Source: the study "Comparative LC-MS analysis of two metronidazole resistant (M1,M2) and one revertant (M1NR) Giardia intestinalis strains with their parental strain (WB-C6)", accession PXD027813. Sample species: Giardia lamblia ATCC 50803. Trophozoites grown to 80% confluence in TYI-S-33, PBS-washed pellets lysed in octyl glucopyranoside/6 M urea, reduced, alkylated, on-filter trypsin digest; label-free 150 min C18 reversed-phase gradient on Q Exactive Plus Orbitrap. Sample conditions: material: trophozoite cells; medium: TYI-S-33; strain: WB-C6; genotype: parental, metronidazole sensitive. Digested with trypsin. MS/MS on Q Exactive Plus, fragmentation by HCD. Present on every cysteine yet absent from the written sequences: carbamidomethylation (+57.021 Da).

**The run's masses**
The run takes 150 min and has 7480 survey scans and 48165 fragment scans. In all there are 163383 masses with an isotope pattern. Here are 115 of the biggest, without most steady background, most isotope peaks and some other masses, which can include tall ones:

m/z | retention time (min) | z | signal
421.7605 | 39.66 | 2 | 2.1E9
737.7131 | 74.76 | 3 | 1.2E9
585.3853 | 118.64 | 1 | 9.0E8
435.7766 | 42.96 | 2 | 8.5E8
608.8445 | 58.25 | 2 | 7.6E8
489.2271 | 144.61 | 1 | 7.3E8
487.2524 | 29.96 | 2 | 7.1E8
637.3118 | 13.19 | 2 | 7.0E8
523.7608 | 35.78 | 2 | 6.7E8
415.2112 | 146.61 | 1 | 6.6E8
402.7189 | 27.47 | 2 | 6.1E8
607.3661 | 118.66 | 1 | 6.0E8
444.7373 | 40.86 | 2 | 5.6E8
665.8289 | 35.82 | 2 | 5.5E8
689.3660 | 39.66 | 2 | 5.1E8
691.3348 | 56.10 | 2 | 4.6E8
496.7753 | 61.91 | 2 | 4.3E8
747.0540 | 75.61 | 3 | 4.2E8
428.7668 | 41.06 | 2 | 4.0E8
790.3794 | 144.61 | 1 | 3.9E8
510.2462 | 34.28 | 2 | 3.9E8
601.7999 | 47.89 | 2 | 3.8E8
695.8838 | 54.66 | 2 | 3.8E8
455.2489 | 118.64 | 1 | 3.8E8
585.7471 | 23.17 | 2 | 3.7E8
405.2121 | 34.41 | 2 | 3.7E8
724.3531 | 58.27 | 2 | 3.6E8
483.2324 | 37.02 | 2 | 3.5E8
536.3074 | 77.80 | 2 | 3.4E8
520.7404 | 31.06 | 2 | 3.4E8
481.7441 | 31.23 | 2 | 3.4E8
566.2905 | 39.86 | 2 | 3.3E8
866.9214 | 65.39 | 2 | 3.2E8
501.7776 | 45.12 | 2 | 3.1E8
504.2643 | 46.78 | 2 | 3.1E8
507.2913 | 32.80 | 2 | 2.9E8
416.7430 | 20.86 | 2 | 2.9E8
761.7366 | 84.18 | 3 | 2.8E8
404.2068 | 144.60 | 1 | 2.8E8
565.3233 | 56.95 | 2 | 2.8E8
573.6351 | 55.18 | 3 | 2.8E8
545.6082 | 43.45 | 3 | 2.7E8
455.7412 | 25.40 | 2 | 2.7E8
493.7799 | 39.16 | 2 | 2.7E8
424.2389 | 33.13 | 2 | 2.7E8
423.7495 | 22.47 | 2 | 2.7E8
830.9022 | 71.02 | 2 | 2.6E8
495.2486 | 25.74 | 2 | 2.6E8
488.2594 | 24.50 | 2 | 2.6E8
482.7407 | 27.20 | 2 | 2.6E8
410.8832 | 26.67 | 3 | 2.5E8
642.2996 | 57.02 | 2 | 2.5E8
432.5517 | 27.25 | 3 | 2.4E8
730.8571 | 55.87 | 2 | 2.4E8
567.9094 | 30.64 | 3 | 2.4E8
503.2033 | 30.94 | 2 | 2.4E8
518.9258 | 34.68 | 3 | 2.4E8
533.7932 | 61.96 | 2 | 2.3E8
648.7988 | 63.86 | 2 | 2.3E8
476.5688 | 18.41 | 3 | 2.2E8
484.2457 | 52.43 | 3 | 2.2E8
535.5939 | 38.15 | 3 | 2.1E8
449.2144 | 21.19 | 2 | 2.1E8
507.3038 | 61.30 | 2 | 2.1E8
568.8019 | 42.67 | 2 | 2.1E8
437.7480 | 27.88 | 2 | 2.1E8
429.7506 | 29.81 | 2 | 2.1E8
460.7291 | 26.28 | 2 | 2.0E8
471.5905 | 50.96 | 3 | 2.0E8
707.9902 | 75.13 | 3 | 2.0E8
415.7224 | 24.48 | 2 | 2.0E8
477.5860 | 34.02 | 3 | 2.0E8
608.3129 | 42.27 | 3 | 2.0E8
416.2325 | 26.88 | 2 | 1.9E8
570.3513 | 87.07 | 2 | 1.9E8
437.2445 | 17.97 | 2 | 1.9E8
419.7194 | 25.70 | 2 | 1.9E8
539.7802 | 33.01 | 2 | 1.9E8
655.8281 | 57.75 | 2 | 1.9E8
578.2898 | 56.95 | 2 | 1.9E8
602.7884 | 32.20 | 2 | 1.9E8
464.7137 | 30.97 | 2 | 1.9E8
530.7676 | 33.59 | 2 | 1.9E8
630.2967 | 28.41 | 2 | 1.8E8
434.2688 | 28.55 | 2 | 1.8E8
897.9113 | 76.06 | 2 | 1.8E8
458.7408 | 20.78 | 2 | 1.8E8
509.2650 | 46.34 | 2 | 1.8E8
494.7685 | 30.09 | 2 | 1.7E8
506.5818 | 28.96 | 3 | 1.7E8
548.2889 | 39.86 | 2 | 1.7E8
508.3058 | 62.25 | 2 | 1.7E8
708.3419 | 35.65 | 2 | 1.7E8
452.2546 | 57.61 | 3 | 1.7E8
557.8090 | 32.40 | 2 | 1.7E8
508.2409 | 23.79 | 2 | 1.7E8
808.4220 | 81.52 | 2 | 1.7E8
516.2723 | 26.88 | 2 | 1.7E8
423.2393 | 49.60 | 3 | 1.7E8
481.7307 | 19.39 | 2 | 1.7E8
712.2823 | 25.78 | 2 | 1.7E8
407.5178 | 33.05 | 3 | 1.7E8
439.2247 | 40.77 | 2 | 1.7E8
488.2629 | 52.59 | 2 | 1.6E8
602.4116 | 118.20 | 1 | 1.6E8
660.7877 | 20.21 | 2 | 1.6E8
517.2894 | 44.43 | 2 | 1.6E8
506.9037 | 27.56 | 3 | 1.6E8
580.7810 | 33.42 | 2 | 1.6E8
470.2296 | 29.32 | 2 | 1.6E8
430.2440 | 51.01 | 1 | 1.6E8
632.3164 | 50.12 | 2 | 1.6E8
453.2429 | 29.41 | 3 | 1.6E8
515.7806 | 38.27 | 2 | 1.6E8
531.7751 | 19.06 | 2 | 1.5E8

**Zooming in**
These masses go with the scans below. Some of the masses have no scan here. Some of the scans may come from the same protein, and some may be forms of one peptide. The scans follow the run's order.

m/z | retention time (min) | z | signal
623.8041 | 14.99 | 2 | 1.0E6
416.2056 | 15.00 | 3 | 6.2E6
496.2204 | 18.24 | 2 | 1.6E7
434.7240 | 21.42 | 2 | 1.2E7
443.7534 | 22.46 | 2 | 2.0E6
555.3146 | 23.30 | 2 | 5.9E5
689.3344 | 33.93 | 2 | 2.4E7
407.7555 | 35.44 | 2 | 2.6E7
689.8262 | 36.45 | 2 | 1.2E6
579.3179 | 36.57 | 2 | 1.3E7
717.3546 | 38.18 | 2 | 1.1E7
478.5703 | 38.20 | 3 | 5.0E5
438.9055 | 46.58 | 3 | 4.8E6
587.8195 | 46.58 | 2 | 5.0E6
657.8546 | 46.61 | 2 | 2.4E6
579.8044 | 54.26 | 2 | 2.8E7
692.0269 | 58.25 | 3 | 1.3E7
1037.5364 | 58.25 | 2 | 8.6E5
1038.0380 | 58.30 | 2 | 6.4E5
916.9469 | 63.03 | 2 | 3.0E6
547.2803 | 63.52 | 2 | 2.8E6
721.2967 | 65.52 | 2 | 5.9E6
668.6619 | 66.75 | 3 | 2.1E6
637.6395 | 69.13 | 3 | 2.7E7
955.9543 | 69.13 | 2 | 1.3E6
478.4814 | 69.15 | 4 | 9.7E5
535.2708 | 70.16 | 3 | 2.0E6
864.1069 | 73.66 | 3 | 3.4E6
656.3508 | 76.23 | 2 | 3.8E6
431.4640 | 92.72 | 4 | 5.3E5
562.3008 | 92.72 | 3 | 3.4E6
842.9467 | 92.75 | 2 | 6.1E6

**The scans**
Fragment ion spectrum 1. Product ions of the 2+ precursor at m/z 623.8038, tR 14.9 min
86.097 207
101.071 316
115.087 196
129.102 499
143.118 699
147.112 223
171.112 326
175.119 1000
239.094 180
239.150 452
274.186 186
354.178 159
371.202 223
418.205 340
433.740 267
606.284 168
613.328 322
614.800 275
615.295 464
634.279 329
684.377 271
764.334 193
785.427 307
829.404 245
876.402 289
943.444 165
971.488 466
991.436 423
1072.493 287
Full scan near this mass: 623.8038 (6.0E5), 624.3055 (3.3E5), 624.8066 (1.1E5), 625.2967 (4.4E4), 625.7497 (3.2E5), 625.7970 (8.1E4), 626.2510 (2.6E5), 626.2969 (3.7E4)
Peak annotations: 175.12 = y1; 615.30 = p-17^2+; 239.15 = b2-17; 991.44 = y8; 418.21 = y3; 634.28 = y5; 613.33 = b5; 876.40 = y7; 1072.49 = b9; 614.80 = p-18^2+; 829.40 = b7; 371.20 = b3; 86.10 = Imm-L/I; 943.44 = b8; 354.18 = b3-17
Matches: {"VRDLESENER": "99%"}

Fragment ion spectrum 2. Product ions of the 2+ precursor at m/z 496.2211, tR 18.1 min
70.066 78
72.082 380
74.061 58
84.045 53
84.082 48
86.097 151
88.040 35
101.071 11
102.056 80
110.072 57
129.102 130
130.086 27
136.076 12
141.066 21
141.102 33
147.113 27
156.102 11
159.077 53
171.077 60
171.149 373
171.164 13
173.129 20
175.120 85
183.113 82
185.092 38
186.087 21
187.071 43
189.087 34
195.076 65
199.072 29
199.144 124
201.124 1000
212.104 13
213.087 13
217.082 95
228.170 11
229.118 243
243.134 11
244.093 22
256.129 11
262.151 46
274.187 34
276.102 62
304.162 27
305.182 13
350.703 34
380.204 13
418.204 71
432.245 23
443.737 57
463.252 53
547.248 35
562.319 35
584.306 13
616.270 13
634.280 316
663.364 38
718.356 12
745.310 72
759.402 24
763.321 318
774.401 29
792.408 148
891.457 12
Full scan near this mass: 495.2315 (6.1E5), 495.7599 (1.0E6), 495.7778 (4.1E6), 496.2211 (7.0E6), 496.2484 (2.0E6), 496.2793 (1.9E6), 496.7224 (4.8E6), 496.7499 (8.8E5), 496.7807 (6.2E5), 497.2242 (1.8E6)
Relative to scan 1, this peptide measures about 255.17 Da lighter. Recurring here: scan 1's y1, y3 and y5.
Peak annotations: 201.12 = a2; 763.32 = y6; 634.28 = y5; 229.12 = b2; 86.10 = Imm-L/I; 217.08 = ES internal; 175.12 = y1; 102.06 = Imm-E; 745.31 = y6-18; 418.20 = y3; 84.05 = Imm-E-18; 547.25 = y4; 88.04 = a1; 189.09 = ES-28 internal; 199.07 = ES-18 internal; 304.16 = y2; 244.09 = EN internal; 616.27 = y5-18; 243.13 = LE internal
Matches: {"DLESENER": "99%"}
Apparently also in the isolation window: VVETVGTTGK, charge 2, m/z 495.78; its peaks: 147.11 = y1; 199.14 = b2; 305.18 = y3; 463.25 = y5; 562.32 = y6; 663.36 = y7; 792.41 = y8

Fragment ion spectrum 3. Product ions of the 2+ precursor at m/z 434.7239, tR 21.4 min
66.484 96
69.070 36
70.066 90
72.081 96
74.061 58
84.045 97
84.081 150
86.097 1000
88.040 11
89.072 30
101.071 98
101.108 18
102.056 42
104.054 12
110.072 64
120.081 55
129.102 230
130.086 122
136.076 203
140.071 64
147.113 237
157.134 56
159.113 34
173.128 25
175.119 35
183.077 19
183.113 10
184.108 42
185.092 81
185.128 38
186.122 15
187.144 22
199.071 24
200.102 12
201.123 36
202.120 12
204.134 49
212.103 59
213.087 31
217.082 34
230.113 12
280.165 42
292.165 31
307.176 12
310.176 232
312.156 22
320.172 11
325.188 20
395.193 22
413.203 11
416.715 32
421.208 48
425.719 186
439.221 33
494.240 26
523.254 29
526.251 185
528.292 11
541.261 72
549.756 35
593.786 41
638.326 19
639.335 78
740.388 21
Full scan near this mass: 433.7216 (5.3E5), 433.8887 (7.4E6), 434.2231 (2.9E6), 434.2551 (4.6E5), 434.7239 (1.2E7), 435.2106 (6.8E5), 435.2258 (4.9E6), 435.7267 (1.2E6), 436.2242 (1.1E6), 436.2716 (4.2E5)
Peak annotations: 86.10 = Imm-L/I; 147.11 = y1; 310.18 = y2; 129.10 = y1-18; 136.08 = Imm-Y; 425.72 = p-18^2+; 526.25 = y4; 84.08 = Imm-K-17; 130.09 = y1-17; 101.07 = a1; 84.05 = Imm-E-18; 639.34 = y5; 541.26 = b5-18; 212.10 = b2-18; 74.06 = Imm-T; 421.21 = y3-18; 102.06 = Imm-E; 201.12 = LS internal; 217.08 = SE internal; 439.22 = y3; 213.09 = b2-17; 292.17 = y2-18; 173.13 = LS-28 internal; 199.07 = SE-18 internal; 740.39 = y6; 325.19 = b3-18; 101.11 = Imm-K; 202.12 = a2; 230.11 = b2; 320.17 = y5^2+; 413.20 = b4-17; 183.11 = LS-18 internal
Matches: {"QTLSEYK": "99%"}

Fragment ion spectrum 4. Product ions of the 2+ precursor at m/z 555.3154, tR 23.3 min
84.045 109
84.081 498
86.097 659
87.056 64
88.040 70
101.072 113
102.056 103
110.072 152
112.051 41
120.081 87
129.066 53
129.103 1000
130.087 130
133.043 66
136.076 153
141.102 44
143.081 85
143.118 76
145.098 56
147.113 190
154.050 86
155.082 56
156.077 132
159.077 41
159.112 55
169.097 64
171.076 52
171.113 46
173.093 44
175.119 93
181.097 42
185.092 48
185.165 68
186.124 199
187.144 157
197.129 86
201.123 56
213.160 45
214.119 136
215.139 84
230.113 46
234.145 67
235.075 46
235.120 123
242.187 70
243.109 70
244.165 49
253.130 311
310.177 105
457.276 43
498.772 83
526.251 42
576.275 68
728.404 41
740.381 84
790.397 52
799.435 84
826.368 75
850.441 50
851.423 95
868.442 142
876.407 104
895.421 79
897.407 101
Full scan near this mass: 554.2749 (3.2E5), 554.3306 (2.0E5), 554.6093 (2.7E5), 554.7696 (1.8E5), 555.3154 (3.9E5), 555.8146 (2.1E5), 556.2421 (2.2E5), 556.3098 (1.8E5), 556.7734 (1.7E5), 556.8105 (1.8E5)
Compared with scan 3, this peptide measures about 241.18 Da heavier. Recurring here: that scan's y1, y2, y4 and y6.
Peak annotations: 129.10 = y1-18; 86.10 = Imm-L/I; 84.08 = Imm-K-17; 147.11 = y1; 136.08 = Imm-Y; 868.44 = y7; 130.09 = y1-17; 101.07 = Imm-Q; 84.05 = Imm-E-18; 310.18 = y2; 102.06 = Imm-E; 851.42 = y7-17; 740.38 = y6; 498.77 = y8^2+; 242.19 = b2; 526.25 = y4
Matches: {"LKQTLSEYK": "95%"}

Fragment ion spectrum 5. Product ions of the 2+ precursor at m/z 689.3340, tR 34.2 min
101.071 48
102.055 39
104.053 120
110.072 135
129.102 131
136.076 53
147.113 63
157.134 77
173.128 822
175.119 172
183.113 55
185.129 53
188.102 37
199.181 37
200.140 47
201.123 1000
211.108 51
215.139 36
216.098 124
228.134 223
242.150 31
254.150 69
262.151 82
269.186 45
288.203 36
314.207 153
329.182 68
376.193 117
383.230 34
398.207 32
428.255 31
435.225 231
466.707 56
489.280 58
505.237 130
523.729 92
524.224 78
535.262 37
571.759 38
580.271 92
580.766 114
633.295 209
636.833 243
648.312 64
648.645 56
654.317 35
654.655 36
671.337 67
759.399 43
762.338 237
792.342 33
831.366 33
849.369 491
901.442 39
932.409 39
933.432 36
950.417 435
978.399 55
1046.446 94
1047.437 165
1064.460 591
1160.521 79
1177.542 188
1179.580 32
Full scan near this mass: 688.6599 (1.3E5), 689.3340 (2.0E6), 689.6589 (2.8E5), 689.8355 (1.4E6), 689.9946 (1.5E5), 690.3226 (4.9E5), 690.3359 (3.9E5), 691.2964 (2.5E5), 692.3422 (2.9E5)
Peak annotations: 201.12 = b2; 173.13 = a2; 1064.46 = y9; 849.37 = y7; 950.42 = y8; 762.34 = y6; 228.13 = LN internal; 633.30 = y5; 1177.54 = y10; 175.12 = y1; 1047.44 = y9-17; 314.21 = b3; 505.24 = y4; 216.10 = NT internal; 376.19 = y3; 580.77 = y10-17^2+; 1046.45 = y9-18; 580.27 = y10-18^2+; 523.73 = y9-18^2+; 262.15 = y2; 1160.52 = y10-17; 524.22 = y9-17^2+; 329.18 = LNT internal; 466.71 = y8-18^2+; 183.11 = b2-18; 101.07 = Imm-Q; 200.14 = LN-28 internal; 932.41 = y8-18; 102.06 = Imm-E; 188.10 = NT-28 internal; 831.37 = y7-18; 428.26 = b4
Matches: {"SLLNTSEQENSR": "99%"}

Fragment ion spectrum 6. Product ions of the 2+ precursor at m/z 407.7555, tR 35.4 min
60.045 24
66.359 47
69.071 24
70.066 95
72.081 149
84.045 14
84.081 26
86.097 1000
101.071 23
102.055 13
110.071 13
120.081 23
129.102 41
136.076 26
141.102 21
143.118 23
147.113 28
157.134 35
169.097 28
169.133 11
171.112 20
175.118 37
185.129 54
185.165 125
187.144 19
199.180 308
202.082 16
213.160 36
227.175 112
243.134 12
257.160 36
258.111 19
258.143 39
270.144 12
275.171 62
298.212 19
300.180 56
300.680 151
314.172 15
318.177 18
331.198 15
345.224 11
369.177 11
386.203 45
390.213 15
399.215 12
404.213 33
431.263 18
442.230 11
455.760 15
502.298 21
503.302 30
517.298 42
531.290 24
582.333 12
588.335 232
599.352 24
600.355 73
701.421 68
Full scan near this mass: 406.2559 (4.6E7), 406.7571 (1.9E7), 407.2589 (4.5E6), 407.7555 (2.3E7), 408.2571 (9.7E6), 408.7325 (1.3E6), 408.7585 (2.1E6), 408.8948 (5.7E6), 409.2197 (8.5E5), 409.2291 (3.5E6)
Peak annotations: 86.10 = Imm-L/I; 199.18 = a2; 588.34 = y5; 227.18 = b2; 701.42 = y6; 275.17 = y2; 185.13 = LA internal; 386.20 = y3-18; 517.30 = y4; 129.10 = y1-18; 258.14 = y2-17; 257.16 = y2-18; 157.13 = LA-28 internal; 404.21 = y3; 147.11 = y1; 84.08 = Imm-K-17; 101.07 = Imm-Q; 258.11 = EQ internal; 298.21 = b3; 314.17 = ALE internal; 84.05 = Imm-E-18; 102.06 = Imm-E; 243.13 = LE internal; 442.23 = ALEQ internal
Matches: {"ILALEQK": "85%", "LLAIEQK": "10%"}

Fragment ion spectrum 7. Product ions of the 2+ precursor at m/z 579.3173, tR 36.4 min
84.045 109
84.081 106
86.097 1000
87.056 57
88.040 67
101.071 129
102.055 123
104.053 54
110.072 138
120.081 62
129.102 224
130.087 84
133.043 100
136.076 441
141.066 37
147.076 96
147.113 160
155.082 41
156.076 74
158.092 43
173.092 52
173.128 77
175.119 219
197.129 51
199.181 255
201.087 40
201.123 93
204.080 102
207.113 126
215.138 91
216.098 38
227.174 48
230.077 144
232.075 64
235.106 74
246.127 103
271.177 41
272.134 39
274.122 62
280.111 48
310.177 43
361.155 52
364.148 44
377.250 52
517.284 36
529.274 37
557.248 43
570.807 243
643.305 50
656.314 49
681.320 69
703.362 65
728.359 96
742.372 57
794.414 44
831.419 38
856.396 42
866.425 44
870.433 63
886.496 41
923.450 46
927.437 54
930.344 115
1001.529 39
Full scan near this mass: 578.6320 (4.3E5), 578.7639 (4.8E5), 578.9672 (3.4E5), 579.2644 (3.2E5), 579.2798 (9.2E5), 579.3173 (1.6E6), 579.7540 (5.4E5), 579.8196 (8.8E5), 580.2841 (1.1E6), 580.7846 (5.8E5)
Peak annotations: 86.10 = Imm-L/I; 570.81 = p-17^2+; 175.12 = y1; 101.07 = Imm-Q; 102.06 = Imm-E; 84.05 = Imm-E-18; 88.04 = Imm-D; 870.43 = b7; 742.37 = b6; 643.31 = b5; 158.09 = y1-17; 886.50 = y7; 271.18 = y2-17; 272.13 = b2; 1001.53 = y8
Matches: {"RDEEIVQLR": "99%"}

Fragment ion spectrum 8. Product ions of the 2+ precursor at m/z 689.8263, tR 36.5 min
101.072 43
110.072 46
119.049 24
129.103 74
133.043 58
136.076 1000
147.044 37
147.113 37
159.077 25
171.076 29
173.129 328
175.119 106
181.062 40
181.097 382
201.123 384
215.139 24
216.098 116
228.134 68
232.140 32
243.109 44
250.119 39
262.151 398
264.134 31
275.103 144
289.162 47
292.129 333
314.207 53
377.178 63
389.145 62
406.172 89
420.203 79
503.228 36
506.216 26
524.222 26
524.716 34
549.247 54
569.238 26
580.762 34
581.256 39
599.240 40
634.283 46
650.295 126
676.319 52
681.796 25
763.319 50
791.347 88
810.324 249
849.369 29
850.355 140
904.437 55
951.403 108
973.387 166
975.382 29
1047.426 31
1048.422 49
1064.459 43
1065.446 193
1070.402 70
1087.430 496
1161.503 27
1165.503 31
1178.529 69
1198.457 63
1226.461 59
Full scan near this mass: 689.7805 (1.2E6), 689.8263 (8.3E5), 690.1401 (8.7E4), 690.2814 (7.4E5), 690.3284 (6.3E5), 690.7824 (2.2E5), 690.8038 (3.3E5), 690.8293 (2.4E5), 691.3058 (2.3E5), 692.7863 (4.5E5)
Compared with scan 5, the neutral mass is about 0.98 Da heavier. The peaks in common include that scan's b2, b3, y1 and y2. Moved by the same mass: scan 5's y3 to 377.18, y4 to 506.22, y5 to 634.28, y6 to 763.32, y7 to 850.36.
Peak annotations: 262.15 = y2; 201.12 = b2; 173.13 = a2; 1065.45 = y9; 850.36 = y7; 951.40 = y8; 175.12 = y1; 1178.53 = y10; 377.18 = y3; 314.21 = b3; 763.32 = y6; 1048.42 = y9-17; 634.28 = y5; 101.07 = Imm-Q; 581.26 = y10-17^2+; 580.76 = y10-18^2+; 524.72 = y9-17^2+; 1047.43 = y9-18; 1161.50 = y10-17; 524.22 = y9-18^2+; 506.22 = y4
Matches: {"SLLNTSEQEN[+0.9840]SR": "99%"}

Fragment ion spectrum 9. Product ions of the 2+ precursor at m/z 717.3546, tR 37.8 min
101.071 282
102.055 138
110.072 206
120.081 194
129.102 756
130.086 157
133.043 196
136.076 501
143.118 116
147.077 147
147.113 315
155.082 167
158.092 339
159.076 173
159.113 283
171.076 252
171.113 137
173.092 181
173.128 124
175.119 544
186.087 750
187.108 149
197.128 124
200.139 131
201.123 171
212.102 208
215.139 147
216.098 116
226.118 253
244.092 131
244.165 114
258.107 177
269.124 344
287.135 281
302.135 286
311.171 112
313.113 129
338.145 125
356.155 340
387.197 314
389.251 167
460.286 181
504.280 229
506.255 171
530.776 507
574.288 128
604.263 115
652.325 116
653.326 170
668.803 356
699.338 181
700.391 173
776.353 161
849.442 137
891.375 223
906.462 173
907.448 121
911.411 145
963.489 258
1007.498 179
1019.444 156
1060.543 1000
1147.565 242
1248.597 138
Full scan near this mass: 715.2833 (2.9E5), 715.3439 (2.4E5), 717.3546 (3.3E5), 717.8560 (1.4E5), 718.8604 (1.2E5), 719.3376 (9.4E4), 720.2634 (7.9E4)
Peak annotations: 1060.54 = y11; 129.10 = y1-18; 186.09 = b2; 530.78 = y11^2+; 269.12 = b3-18; 356.16 = b4-18; 158.09 = a2; 147.11 = y1; 287.14 = b3; 963.49 = y10; 1147.57 = y12; 212.10 = PGG internal; 120.08 = Imm-F; 906.46 = y9; 506.26 = y5; 653.33 = y6; 130.09 = y1-17; 911.41 = b10-17; 1248.60 = y13; 849.44 = y8; 574.29 = y12^2+; 311.17 = GGPV internal
Matches: {"NATSPGGPVFSNASK": "99%"}

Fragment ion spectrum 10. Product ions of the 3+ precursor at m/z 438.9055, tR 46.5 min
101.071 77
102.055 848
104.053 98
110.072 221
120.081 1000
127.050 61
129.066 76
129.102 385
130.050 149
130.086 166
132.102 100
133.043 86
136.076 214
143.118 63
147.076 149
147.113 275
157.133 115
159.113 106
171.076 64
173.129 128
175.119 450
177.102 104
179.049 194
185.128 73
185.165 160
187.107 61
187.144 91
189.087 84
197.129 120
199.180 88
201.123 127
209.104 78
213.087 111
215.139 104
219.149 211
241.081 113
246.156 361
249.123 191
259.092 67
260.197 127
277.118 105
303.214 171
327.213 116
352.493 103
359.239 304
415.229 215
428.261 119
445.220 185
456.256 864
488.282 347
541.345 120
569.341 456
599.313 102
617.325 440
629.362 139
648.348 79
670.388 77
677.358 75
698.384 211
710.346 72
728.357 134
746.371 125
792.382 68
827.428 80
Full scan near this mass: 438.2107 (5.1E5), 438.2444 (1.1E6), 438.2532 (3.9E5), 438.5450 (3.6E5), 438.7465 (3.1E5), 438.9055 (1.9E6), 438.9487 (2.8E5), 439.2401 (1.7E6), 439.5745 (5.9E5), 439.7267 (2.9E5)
Peak annotations: 120.08 = b2-17^2+; 456.26 = b4; 102.06 = Imm-E; 569.34 = b5; 175.12 = y1; 617.33 = y5; 246.16 = y2; 488.28 = y4; 359.24 = y3; 698.38 = b6; 728.36 = y6-18; 746.37 = y6; 541.35 = a5; 428.26 = a4; 327.21 = b3; 157.13 = LA-28 internal; 241.08 = EE-18 internal; 599.31 = y5-18; 827.43 = b7; 670.39 = a6; 185.13 = LA internal; 259.09 = EE internal
Matches: {"RVAELEEELAR": "99%"}

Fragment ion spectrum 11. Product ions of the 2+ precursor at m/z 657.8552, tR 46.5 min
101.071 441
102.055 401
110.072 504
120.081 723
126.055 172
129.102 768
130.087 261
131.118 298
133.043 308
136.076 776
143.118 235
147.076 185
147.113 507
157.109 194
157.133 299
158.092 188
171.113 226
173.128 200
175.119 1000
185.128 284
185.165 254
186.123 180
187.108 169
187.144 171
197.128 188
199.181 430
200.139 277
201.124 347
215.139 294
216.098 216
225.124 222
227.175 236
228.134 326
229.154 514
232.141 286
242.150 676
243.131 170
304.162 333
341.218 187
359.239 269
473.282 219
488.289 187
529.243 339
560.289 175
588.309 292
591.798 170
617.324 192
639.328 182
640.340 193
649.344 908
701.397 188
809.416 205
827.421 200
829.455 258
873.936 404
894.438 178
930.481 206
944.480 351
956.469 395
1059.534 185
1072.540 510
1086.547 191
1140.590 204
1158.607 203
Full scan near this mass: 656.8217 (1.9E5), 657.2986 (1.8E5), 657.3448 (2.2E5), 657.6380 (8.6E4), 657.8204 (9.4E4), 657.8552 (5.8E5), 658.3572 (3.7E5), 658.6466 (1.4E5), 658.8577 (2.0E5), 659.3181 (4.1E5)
Same neutral mass as scan 10, in a different charge state and at about the same time. The peaks in common include that scan's b7, y1, y3, y4 and y5.
Peak annotations: 175.12 = y1; 649.34 = p-17^2+; 102.06 = Imm-E; 956.47 = b8; 359.24 = y3; 809.42 = b7-18; 1140.59 = b10; 1158.61 = y10; 827.42 = b7; 157.11 = y1-18; 617.32 = y5; 158.09 = y1-17; 488.29 = y4; 1059.53 = y9
Matches: {"RVAELEEELAR": "99%"}

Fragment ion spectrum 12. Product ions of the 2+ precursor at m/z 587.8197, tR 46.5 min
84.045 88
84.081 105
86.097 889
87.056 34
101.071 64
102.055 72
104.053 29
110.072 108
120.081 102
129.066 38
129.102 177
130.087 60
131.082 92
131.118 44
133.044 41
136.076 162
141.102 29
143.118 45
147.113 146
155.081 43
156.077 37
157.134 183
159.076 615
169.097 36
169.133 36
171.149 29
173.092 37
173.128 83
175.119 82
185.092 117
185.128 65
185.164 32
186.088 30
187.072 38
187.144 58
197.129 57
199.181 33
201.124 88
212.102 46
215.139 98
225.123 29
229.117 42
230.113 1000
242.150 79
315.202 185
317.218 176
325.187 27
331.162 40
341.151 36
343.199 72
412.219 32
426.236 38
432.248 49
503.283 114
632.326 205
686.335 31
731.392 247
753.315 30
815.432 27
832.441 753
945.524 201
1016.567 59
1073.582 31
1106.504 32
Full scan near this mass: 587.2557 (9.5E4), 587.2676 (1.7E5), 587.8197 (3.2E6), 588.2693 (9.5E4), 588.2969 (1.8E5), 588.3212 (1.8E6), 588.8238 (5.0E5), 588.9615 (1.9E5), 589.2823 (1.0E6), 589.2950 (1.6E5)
Peak annotations: 230.11 = b2; 86.10 = Imm-L/I; 832.44 = y7; 945.52 = y8; 315.20 = a3; 129.10 = y1-18; 147.11 = y1; 84.08 = Imm-K-17; 201.12 = y2-17; 84.05 = Imm-E-18; 242.15 = QL internal; 343.20 = b3; 102.06 = Imm-E; 101.07 = Imm-Q; 130.09 = y1-17; 212.10 = b2-18; 229.12 = DL internal; 1073.58 = y9; 325.19 = b3-18
Matches: {"TQLEKDLEAK": "60%", "none of these": "40%"}

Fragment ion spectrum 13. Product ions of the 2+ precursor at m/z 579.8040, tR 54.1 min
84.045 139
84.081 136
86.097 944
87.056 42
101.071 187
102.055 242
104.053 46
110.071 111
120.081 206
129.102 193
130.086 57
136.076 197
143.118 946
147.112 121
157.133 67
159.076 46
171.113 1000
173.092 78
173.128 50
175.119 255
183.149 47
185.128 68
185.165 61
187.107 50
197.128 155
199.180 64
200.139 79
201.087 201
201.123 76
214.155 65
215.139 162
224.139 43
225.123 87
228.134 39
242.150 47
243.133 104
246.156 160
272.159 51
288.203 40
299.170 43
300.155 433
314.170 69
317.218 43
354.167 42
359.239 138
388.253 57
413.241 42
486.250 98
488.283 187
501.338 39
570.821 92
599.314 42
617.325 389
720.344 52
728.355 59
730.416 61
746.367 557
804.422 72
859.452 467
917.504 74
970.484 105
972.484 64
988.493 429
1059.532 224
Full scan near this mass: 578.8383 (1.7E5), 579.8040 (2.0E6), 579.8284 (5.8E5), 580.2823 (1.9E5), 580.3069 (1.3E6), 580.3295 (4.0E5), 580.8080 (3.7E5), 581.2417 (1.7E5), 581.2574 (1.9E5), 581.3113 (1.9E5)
Against scan 10, the neutral mass is about 156.10 Da lighter. Shared peaks include scan 10's y1, y2, y3, y4, y5 and y6. Shifted by that mass: that scan's b3 to 171.11 (b2 here), b4 to 300.16 (b3 here), b5 to 413.24 (b4 here).
Peak annotations: 171.11 = b2; 143.12 = a2; 86.10 = Imm-L/I; 746.37 = y6; 859.45 = y7; 300.16 = b3; 988.49 = y8; 617.33 = y5; 175.12 = y1; 102.06 = Imm-E; 1059.53 = y9; 201.09 = AE internal; 488.28 = y4; 215.14 = EL-28 internal; 246.16 = y2; 84.05 = Imm-E-18; 359.24 = y3; 970.48 = y8-18; 243.13 = EL internal; 225.12 = EL-18 internal; 173.09 = AE-28 internal; 314.17 = AEL internal; 185.13 = LA internal; 157.13 = LA-28 internal; 728.36 = y6-18; 272.16 = a3; 413.24 = b4; 599.31 = y5-18
Matches: {"VAELEEELAR": "99%"}

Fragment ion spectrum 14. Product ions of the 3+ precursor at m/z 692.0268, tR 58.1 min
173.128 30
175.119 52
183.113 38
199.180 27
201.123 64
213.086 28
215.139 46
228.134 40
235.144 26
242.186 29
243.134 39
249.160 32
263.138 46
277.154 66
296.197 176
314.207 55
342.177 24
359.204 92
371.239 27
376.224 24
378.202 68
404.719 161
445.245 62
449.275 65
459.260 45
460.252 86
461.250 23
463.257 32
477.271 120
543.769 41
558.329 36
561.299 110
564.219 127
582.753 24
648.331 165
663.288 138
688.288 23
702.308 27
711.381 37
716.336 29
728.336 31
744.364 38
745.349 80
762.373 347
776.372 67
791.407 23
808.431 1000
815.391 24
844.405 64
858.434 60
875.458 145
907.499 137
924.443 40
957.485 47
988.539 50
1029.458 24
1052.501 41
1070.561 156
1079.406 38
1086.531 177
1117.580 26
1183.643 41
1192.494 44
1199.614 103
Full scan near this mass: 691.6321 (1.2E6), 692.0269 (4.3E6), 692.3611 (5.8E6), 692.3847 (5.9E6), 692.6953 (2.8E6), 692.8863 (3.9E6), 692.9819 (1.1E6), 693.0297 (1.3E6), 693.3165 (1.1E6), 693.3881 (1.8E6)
Peak annotations: 762.37 = y7; 1086.53 = b9; 648.33 = y6; 875.46 = y8; 561.30 = y5; 1199.61 = b10; 359.20 = y3; 460.25 = y4; 745.35 = y7-17; 844.41 = b7; 858.43 = b15^2+; 175.12 = y1; 988.54 = y9; 957.49 = b8; 543.77 = b9^2+; 744.36 = y7-18; 242.19 = b2; 1117.58 = y10; 342.18 = y3-17
Matches: {"LKESEEQLEILNSTTPSR": "99%"}

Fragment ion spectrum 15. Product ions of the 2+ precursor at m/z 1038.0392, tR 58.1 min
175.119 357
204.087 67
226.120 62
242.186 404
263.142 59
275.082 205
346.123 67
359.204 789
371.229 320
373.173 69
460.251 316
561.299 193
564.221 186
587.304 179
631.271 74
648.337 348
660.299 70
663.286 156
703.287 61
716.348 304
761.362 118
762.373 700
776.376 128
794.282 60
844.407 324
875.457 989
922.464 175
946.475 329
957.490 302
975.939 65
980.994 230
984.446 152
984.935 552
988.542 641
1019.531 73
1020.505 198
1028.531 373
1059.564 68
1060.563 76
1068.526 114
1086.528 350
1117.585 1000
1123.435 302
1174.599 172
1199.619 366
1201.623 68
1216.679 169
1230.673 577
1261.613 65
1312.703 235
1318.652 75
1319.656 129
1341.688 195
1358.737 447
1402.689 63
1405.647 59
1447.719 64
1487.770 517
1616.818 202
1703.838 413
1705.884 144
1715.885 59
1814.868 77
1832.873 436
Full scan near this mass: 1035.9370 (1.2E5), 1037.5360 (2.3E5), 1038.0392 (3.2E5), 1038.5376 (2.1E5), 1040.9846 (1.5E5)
Peak annotations: 1117.59 = y10; 875.46 = y8; 359.20 = y3; 762.37 = y7; 988.54 = y9; 1230.67 = y11; 1487.77 = y13; 1358.74 = y12; 1832.87 = y16; 1703.84 = y15; 242.19 = b2; 1028.53 = p-18^2+; 1199.62 = b10; 175.12 = y1; 1086.53 = b9; 648.34 = y6; 844.41 = b7; 371.23 = b3; 460.25 = y4; 716.35 = b6; 957.49 = b8; 1312.70 = b11; 980.99 = y17^2+; 1616.82 = y14; 1341.69 = y12-17; 561.30 = y5; 587.30 = b5; 1068.53 = b9-18; 1814.87 = y16-18; 346.12 = ESE internal; 1715.89 = b15
Matches: {"LKESEEQLEILNSTTPSR selected as M+1": "99%"}

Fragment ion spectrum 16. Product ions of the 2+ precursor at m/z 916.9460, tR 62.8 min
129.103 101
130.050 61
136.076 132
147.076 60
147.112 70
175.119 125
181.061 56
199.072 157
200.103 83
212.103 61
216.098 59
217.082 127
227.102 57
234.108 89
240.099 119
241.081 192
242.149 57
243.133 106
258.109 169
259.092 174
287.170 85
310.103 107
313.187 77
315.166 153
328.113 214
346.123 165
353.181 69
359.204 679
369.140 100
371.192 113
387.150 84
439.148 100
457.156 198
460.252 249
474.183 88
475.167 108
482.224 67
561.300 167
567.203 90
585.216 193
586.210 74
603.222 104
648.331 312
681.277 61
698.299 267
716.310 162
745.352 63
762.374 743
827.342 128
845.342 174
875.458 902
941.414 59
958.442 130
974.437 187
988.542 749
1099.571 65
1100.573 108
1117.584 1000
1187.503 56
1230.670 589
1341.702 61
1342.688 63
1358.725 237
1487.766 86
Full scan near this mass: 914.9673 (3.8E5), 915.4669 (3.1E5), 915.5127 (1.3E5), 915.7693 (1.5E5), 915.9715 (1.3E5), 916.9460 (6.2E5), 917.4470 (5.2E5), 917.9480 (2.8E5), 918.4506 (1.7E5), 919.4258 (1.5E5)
Against scan 14, this peptide measures about 241.18 Da lighter. The peaks in common include scan 14's y3, y4, y5, y6, y7, y8, y9 and y10. Moved by the same mass: scan 14's b7 to 603.22 (b5 here), b8 to 716.31 (b6 here), b10 to 958.44 (b8 here).
Peak annotations: 1117.58 = y10; 875.46 = y8; 988.54 = y9; 762.37 = y7; 359.20 = y3; 1230.67 = y11; 648.33 = y6; 698.30 = b6-18; 460.25 = y4; 1358.73 = y12; 328.11 = b3-18; 457.16 = b4-18; 585.22 = b5-18; 241.08 = EE-18 internal; 259.09 = EE internal; 258.11 = EQ internal; 561.30 = y5; 346.12 = b3; 716.31 = b6; 199.07 = b2-18; 315.17 = LNS internal; 958.44 = b8; 827.34 = b7-18; 217.08 = b2; 175.12 = y1; 240.10 = EQ-18 internal; 371.19 = EQL internal; 475.17 = b4; 243.13 = LE internal; 603.22 = b5; 369.14 = EEQ-18 internal; 474.18 = SEEQ internal; 1487.77 = y13; 387.15 = EEQ internal; 353.18 = EQL-18 internal; 1099.57 = y10-18; 745.35 = y7-17; 1341.70 = y12-17; 941.41 = b8-17; 242.15 = QL internal
Matches: {"ESEEQLEILNSTTPSR": "99%"}

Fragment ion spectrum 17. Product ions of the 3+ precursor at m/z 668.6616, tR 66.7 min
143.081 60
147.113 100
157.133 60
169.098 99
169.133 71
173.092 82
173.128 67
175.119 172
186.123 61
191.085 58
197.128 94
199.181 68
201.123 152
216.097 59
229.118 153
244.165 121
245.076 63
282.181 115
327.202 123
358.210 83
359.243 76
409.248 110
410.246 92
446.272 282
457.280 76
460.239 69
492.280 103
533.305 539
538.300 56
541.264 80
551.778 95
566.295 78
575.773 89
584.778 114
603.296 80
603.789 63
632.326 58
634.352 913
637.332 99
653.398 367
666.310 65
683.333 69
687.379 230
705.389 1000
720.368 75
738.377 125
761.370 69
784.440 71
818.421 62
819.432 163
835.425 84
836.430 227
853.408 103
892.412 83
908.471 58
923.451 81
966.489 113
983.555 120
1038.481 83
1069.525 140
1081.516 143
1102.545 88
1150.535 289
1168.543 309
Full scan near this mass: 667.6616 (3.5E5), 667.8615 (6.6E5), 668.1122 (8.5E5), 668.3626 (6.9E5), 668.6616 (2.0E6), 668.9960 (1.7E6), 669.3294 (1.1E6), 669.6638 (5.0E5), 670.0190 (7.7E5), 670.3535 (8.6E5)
Peak annotations: 705.39 = y7; 634.35 = y6; 533.31 = y5; 1168.54 = b11; 1150.54 = b11-18; 446.27 = y4; 687.38 = y7-18; 836.43 = y8; 175.12 = y1; 819.43 = b8-18; 229.12 = b2; 201.12 = a2; 1081.52 = b10; 738.38 = b7; 584.78 = b11^2+; 966.49 = b9; 637.33 = b6; 575.77 = b11-18^2+; 1038.48 = y10; 173.09 = AT internal; 541.26 = b10^2+; 566.30 = b5; 359.24 = y3; 720.37 = b7-18; 245.08 = ED internal; 818.42 = y8-18; 538.30 = a5
Matches: {"IDSLHATVEDSMATSSALR": "99%"}

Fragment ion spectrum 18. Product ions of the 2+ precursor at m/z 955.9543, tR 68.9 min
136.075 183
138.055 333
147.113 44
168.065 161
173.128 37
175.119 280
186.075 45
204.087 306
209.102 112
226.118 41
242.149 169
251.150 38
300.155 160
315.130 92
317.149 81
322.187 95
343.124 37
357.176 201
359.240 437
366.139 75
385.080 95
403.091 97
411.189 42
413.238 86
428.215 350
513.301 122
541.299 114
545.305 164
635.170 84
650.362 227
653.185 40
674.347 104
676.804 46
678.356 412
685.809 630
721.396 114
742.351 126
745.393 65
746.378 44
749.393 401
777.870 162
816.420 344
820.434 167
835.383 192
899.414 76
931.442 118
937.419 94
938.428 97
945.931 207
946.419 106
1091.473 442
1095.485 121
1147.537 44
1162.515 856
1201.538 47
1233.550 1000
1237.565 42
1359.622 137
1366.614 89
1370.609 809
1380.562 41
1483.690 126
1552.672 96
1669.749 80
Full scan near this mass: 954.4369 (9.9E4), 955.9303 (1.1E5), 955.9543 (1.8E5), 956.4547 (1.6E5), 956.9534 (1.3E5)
Peak annotations: 1233.55 = y12; 1162.52 = y11; 1370.61 = y13; 685.81 = y13^2+; 1091.47 = y10; 359.24 = y3; 678.36 = b6; 749.39 = b7; 428.22 = b4; 816.42 = y8; 175.12 = y1; 650.36 = a6; 357.18 = b3; 835.38 = y16^2+; 242.15 = b2; 820.43 = b8; 545.31 = y5; 777.87 = y15^2+; 300.16 = DAL internal; 742.35 = y14^2+; 1483.69 = y14; 513.30 = a5; 1095.49 = b10; 931.44 = y9; 721.40 = a7; 541.30 = b5; 209.10 = HA internal; 674.35 = y6; 1552.67 = b15; 322.19 = ALH internal; 315.13 = QDA internal; 1366.61 = b13; 1669.75 = y16; 899.41 = y17^2+; 676.80 = y13-18^2+; 1237.57 = b12; 411.19 = b4-17; 251.15 = LH internal
Matches: {"LQDALHAACDAAEADALR": "99%"}

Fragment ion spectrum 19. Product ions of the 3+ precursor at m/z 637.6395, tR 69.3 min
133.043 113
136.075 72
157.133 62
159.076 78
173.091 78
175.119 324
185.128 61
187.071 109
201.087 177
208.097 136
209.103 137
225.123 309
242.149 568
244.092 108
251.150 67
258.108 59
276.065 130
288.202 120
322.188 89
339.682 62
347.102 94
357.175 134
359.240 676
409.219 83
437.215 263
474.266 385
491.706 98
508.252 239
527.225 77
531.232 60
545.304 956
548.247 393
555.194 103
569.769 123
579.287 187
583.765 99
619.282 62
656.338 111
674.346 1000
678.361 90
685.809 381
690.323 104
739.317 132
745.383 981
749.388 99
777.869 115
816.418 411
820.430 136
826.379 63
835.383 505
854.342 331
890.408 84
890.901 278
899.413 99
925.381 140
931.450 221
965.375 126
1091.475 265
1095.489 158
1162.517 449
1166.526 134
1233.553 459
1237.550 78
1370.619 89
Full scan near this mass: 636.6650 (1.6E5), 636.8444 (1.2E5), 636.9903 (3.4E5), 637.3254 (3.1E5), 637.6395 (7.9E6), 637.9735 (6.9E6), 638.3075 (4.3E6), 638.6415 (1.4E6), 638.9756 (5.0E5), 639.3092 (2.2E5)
Same neutral mass as scan 18, at another charge and at about the same time. The peaks in common include that scan's y10, y11, y12, y13, y13^2+, y15^2+, y16^2+ and y17^2+.
Peak annotations: 674.35 = y6; 745.38 = y7; 545.30 = y5; 359.24 = y3; 242.15 = b2; 835.38 = y16^2+; 1233.55 = y12; 1162.52 = y11; 816.42 = y8; 548.25 = b10^2+; 474.27 = y4; 685.81 = y13^2+; 175.12 = y1; 225.12 = b2-17; 890.90 = y17-17^2+; 1091.48 = y10; 437.22 = DALH internal; 931.45 = y9; 201.09 = AE internal; 1095.49 = b10; 209.10 = HA internal; 820.43 = b8; 357.18 = b3; 1166.53 = b11; 276.07 = CD internal; 288.20 = y2; 777.87 = y15^2+; 133.04 = Imm-C(cam); 656.34 = y6-18; 187.07 = DA internal; 244.09 = QD internal; 583.77 = b11^2+; 899.41 = y17^2+; 749.39 = b7; 347.10 = ACD internal; 678.36 = b6; 322.19 = ALH internal; 1370.62 = y13; 890.41 = y17-18^2+; 173.09 = AE-28 internal; 159.08 = DA-28 internal; 251.15 = LH internal; 826.38 = y16-18^2+; 619.28 = b12^2+; 157.13 = AL-28 internal; 339.68 = b6^2+; 185.13 = AL internal; 258.11 = DAA internal
Matches: {"LQDALHAACDAAEADALR": "99%"}

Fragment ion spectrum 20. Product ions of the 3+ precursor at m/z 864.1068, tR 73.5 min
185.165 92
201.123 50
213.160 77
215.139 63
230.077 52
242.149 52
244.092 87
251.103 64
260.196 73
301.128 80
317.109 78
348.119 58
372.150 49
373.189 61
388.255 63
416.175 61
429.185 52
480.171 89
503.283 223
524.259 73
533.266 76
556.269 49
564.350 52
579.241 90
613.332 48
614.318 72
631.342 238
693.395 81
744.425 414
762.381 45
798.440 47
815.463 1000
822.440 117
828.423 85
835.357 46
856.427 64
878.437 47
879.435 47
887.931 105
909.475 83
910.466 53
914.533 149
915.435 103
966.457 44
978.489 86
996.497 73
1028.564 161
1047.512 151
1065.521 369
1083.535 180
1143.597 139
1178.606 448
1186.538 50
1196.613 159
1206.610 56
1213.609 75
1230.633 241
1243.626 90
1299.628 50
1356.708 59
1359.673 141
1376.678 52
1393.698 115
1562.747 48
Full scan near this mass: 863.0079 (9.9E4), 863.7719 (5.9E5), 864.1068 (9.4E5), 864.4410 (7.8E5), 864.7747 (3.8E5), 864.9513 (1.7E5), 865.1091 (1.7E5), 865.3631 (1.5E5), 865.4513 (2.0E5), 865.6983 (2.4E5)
Peak annotations: 815.46 = y7; 1178.61 = b11-18; 744.43 = y6; 1065.52 = b10-18; 1230.63 = y11; 631.34 = y5; 503.28 = y4; 1083.54 = b10; 1028.56 = y9; 1196.61 = b11; 914.53 = y8; 1359.67 = b12; 1143.60 = y10; 822.44 = b7; 1393.70 = y12; 887.93 = b16^2+; 185.17 = a2; 480.17 = YSDN internal; 244.09 = QD internal; 978.49 = b9-18; 909.48 = b8; 693.40 = b6; 317.11 = SDN internal; 213.16 = b2; 533.27 = b10-18^2+; 1213.61 = y11-17; 996.50 = b9; 260.20 = y2; 614.32 = y5-17; 251.10 = YS internal; 388.26 = y3; 215.14 = TL internal; 416.18 = SDNV internal; 1376.68 = y12-17; 564.35 = b5; 242.15 = LQ internal; 230.08 = DN internal; 201.12 = VT internal; 372.15 = QDQ internal; 613.33 = y5-18; 798.44 = y7-17
Matches: {"LVTLHEESSSIYSDNVALQDQIK selected as M+1": "99%"}

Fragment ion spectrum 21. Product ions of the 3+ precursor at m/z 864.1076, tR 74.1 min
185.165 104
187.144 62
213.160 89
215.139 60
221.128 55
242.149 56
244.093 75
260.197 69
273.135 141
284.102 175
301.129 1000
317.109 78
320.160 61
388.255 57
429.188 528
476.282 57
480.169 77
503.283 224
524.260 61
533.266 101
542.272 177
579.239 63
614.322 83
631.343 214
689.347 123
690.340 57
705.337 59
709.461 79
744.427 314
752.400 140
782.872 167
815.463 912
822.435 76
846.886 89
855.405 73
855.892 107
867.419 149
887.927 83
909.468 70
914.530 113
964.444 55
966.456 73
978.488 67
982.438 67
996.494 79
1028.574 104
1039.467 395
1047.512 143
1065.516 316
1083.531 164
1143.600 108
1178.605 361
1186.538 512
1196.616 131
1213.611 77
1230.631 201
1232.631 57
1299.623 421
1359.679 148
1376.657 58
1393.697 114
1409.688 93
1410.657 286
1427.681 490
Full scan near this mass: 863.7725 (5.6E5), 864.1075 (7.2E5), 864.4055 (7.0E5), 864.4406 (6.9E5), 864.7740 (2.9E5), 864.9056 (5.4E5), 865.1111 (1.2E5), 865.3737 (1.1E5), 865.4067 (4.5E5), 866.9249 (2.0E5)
Peak annotations: 815.46 = y7; 1178.61 = b11-18; 1065.52 = b10-18; 744.43 = y6; 503.28 = y4; 631.34 = y5; 1230.63 = y11; 542.27 = b10^2+; 1083.53 = b10; 1359.68 = b12; 1196.62 = b11; 1393.70 = y12; 914.53 = y8; 1143.60 = y10; 1028.57 = y9; 185.17 = a2; 533.27 = b10-18^2+; 213.16 = b2; 887.93 = b16^2+; 996.49 = b9; 317.11 = SDN internal; 1213.61 = y11-17; 480.17 = YSDN internal; 822.44 = b7; 244.09 = QD internal; 909.47 = b8; 260.20 = y2; 978.49 = b9-18; 187.14 = TL-28 internal; 215.14 = TL internal; 1376.66 = y12-17; 388.26 = y3; 242.15 = LQ internal
Matches: {"LVTLHEESSSIYSDNVALQDQIK selected as M+1": "99%"}

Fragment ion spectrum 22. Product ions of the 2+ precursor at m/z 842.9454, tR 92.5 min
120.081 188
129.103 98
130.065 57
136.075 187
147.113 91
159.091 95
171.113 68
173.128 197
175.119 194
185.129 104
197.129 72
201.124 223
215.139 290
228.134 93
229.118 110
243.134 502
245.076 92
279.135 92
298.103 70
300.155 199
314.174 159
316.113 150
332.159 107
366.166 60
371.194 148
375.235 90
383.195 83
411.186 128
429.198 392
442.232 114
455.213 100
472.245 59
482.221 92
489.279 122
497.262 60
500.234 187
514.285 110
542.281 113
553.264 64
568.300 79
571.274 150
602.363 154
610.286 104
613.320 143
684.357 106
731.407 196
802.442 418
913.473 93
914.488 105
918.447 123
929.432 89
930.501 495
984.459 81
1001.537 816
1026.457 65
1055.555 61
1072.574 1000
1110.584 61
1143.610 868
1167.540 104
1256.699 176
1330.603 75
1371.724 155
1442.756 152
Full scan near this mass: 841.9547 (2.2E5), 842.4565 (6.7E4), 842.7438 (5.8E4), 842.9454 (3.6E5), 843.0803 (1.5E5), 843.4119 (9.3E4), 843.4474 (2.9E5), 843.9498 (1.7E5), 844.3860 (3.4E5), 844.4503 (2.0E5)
Peak annotations: 1072.57 = y10; 1143.61 = y11; 1001.54 = y9; 243.13 = b2; 930.50 = y8; 802.44 = y7; 429.20 = b4; 215.14 = a2; 201.12 = SL internal; 300.16 = ADL internal; 173.13 = SL-28 internal; 731.41 = y6; 175.12 = y1; 1256.70 = y12; 314.17 = b3; 1371.72 = y13; 602.36 = y5; 1442.76 = y14; 316.11 = EAD internal; 371.19 = ADLA internal; 613.32 = b6; 411.19 = b4-18; 489.28 = y4; 442.23 = QAEL internal; 542.28 = b5; 514.29 = a5; 229.12 = DL internal; 684.36 = b7; 185.13 = LA internal; 228.13 = LN internal; 913.47 = y8-17; 375.24 = y3; 298.10 = EAD-18 internal; 1055.56 = y10-17
Matches: {"LEADLAAAQAELNSLR": "99%"}

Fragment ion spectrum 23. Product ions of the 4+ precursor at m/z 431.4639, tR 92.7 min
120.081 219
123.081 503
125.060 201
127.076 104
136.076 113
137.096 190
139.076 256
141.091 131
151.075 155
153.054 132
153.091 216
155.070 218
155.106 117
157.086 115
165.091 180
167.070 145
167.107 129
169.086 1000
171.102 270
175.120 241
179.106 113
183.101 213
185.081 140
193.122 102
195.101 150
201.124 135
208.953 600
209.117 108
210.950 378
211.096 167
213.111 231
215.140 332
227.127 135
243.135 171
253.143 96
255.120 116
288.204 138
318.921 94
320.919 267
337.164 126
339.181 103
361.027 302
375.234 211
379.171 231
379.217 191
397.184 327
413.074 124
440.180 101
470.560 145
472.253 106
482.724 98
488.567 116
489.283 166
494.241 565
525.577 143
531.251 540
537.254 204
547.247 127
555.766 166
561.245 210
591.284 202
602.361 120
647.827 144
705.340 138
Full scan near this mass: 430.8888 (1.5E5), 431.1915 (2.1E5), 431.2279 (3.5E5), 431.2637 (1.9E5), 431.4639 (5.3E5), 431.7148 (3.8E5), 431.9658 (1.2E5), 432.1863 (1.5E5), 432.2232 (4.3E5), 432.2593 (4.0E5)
Relative to scan 22, this peptide measures about 37.95 Da heavier. Recurring here: scan 22's b2, y1, y3, y4 and y5.
Peak annotations: 215.14 = a2; 175.12 = y1; 375.23 = y3; 591.28 = y11^2+; 243.14 = b2; 489.28 = y4; 555.77 = y10^2+; 647.83 = y12^2+; 705.34 = y13^2+; 288.20 = y2; 602.36 = y5; 472.25 = y4-17
Matches: {"LEADLAAAQAELNSLR + a calcium ion in place of two protons (+37.947 Da) (site open)": "90%"}

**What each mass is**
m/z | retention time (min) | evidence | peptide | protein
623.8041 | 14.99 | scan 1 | VRDLESENER | Ankyrin repeat protein 1 (A0A644EYT1)
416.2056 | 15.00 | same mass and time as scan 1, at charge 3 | VRDLESENER | Ankyrin repeat protein 1 (A0A644EYT1)
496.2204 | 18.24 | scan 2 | DLESENER | Ankyrin repeat protein 1 (A0A644EYT1)
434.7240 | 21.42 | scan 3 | QTLSEYK | Ankyrin repeat protein 1 (A0A644EYT1)
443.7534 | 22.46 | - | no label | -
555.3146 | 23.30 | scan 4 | LKQTLSEYK | Ankyrin repeat protein 1 (A0A644EYT1)
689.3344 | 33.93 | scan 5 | SLLNTSEQENSR | Ankyrin repeat protein 1 (A0A644EYT1)
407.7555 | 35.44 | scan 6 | ILALEQK | Ankyrin repeat protein 1 (A0A644EYT1)
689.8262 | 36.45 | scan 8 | SLLNTSEQEN[+0.9840]SR | Ankyrin repeat protein 1 (A0A644EYT1)
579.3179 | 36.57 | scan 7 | RDEEIVQLR | Ankyrin repeat protein 1 (A0A644EYT1)
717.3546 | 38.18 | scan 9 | NATSPGGPVFSNASK | Ankyrin repeat protein 1 (A0A644EYT1)
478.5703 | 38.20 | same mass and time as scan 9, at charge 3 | NATSPGGPVFSNASK | Ankyrin repeat protein 1 (A0A644EYT1)
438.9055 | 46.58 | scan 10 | RVAELEEELAR | Ankyrin repeat protein 1 (A0A644EYT1)
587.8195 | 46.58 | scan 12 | TQLEKDLEAK (uncertain) | Ankyrin repeat protein 1 (A0A644EYT1), if the peptide is right
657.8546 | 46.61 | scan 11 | RVAELEEELAR | Ankyrin repeat protein 1 (A0A644EYT1)
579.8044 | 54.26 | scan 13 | VAELEEELAR | Ankyrin repeat protein 1 (A0A644EYT1)
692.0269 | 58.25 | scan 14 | LKESEEQLEILNSTTPSR | Ankyrin repeat protein 1 (A0A644EYT1)
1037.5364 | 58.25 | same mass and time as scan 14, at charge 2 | LKESEEQLEILNSTTPSR | Ankyrin repeat protein 1 (A0A644EYT1)
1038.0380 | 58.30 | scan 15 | LKESEEQLEILNSTTPSR selected as M+1 | Ankyrin repeat protein 1 (A0A644EYT1)
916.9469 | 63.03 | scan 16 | ESEEQLEILNSTTPSR | Ankyrin repeat protein 1 (A0A644EYT1)
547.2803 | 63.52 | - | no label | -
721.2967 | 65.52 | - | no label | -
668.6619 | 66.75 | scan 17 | IDSLHATVEDSMATSSALR | Ankyrin repeat protein 1 (A0A644EYT1)
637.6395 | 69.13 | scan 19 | LQDALHAACDAAEADALR | Ankyrin repeat protein 1 (A0A644EYT1)
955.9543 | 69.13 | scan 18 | LQDALHAACDAAEADALR | Ankyrin repeat protein 1 (A0A644EYT1)
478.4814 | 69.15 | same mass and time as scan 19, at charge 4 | LQDALHAACDAAEADALR | Ankyrin repeat protein 1 (A0A644EYT1)
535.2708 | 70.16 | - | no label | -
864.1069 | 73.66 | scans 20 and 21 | LVTLHEESSSIYSDNVALQDQIK selected as M+1 | Ankyrin repeat protein 1 (A0A644EYT1)
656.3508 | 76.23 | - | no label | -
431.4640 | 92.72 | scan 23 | LEADLAAAQAELNSLR with a calcium ion in place of two protons (+37.947 Da); the site is not settled | Ankyrin repeat protein 1 (A0A644EYT1)
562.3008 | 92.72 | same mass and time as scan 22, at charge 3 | LEADLAAAQAELNSLR | Ankyrin repeat protein 1 (A0A644EYT1)
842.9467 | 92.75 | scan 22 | LEADLAAAQAELNSLR | Ankyrin repeat protein 1 (A0A644EYT1)

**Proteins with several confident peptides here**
- Scans 1, 2, 3, 4, 5, 6, 7, 8, 9, 10, 11, 13, 14, 15, 16, 17, 18, 19, 20, 21, 22 and 23: 16 peptides of Ankyrin repeat protein 1 (GL50803_0041212, A0A644EYT1). These scans cover residues 224-238, 249-278, 280-288, 291-309, 344-359, 370-379, 400-431, 436-453 and 487-504 of its 1620 residues. Scan 12 may belong here too.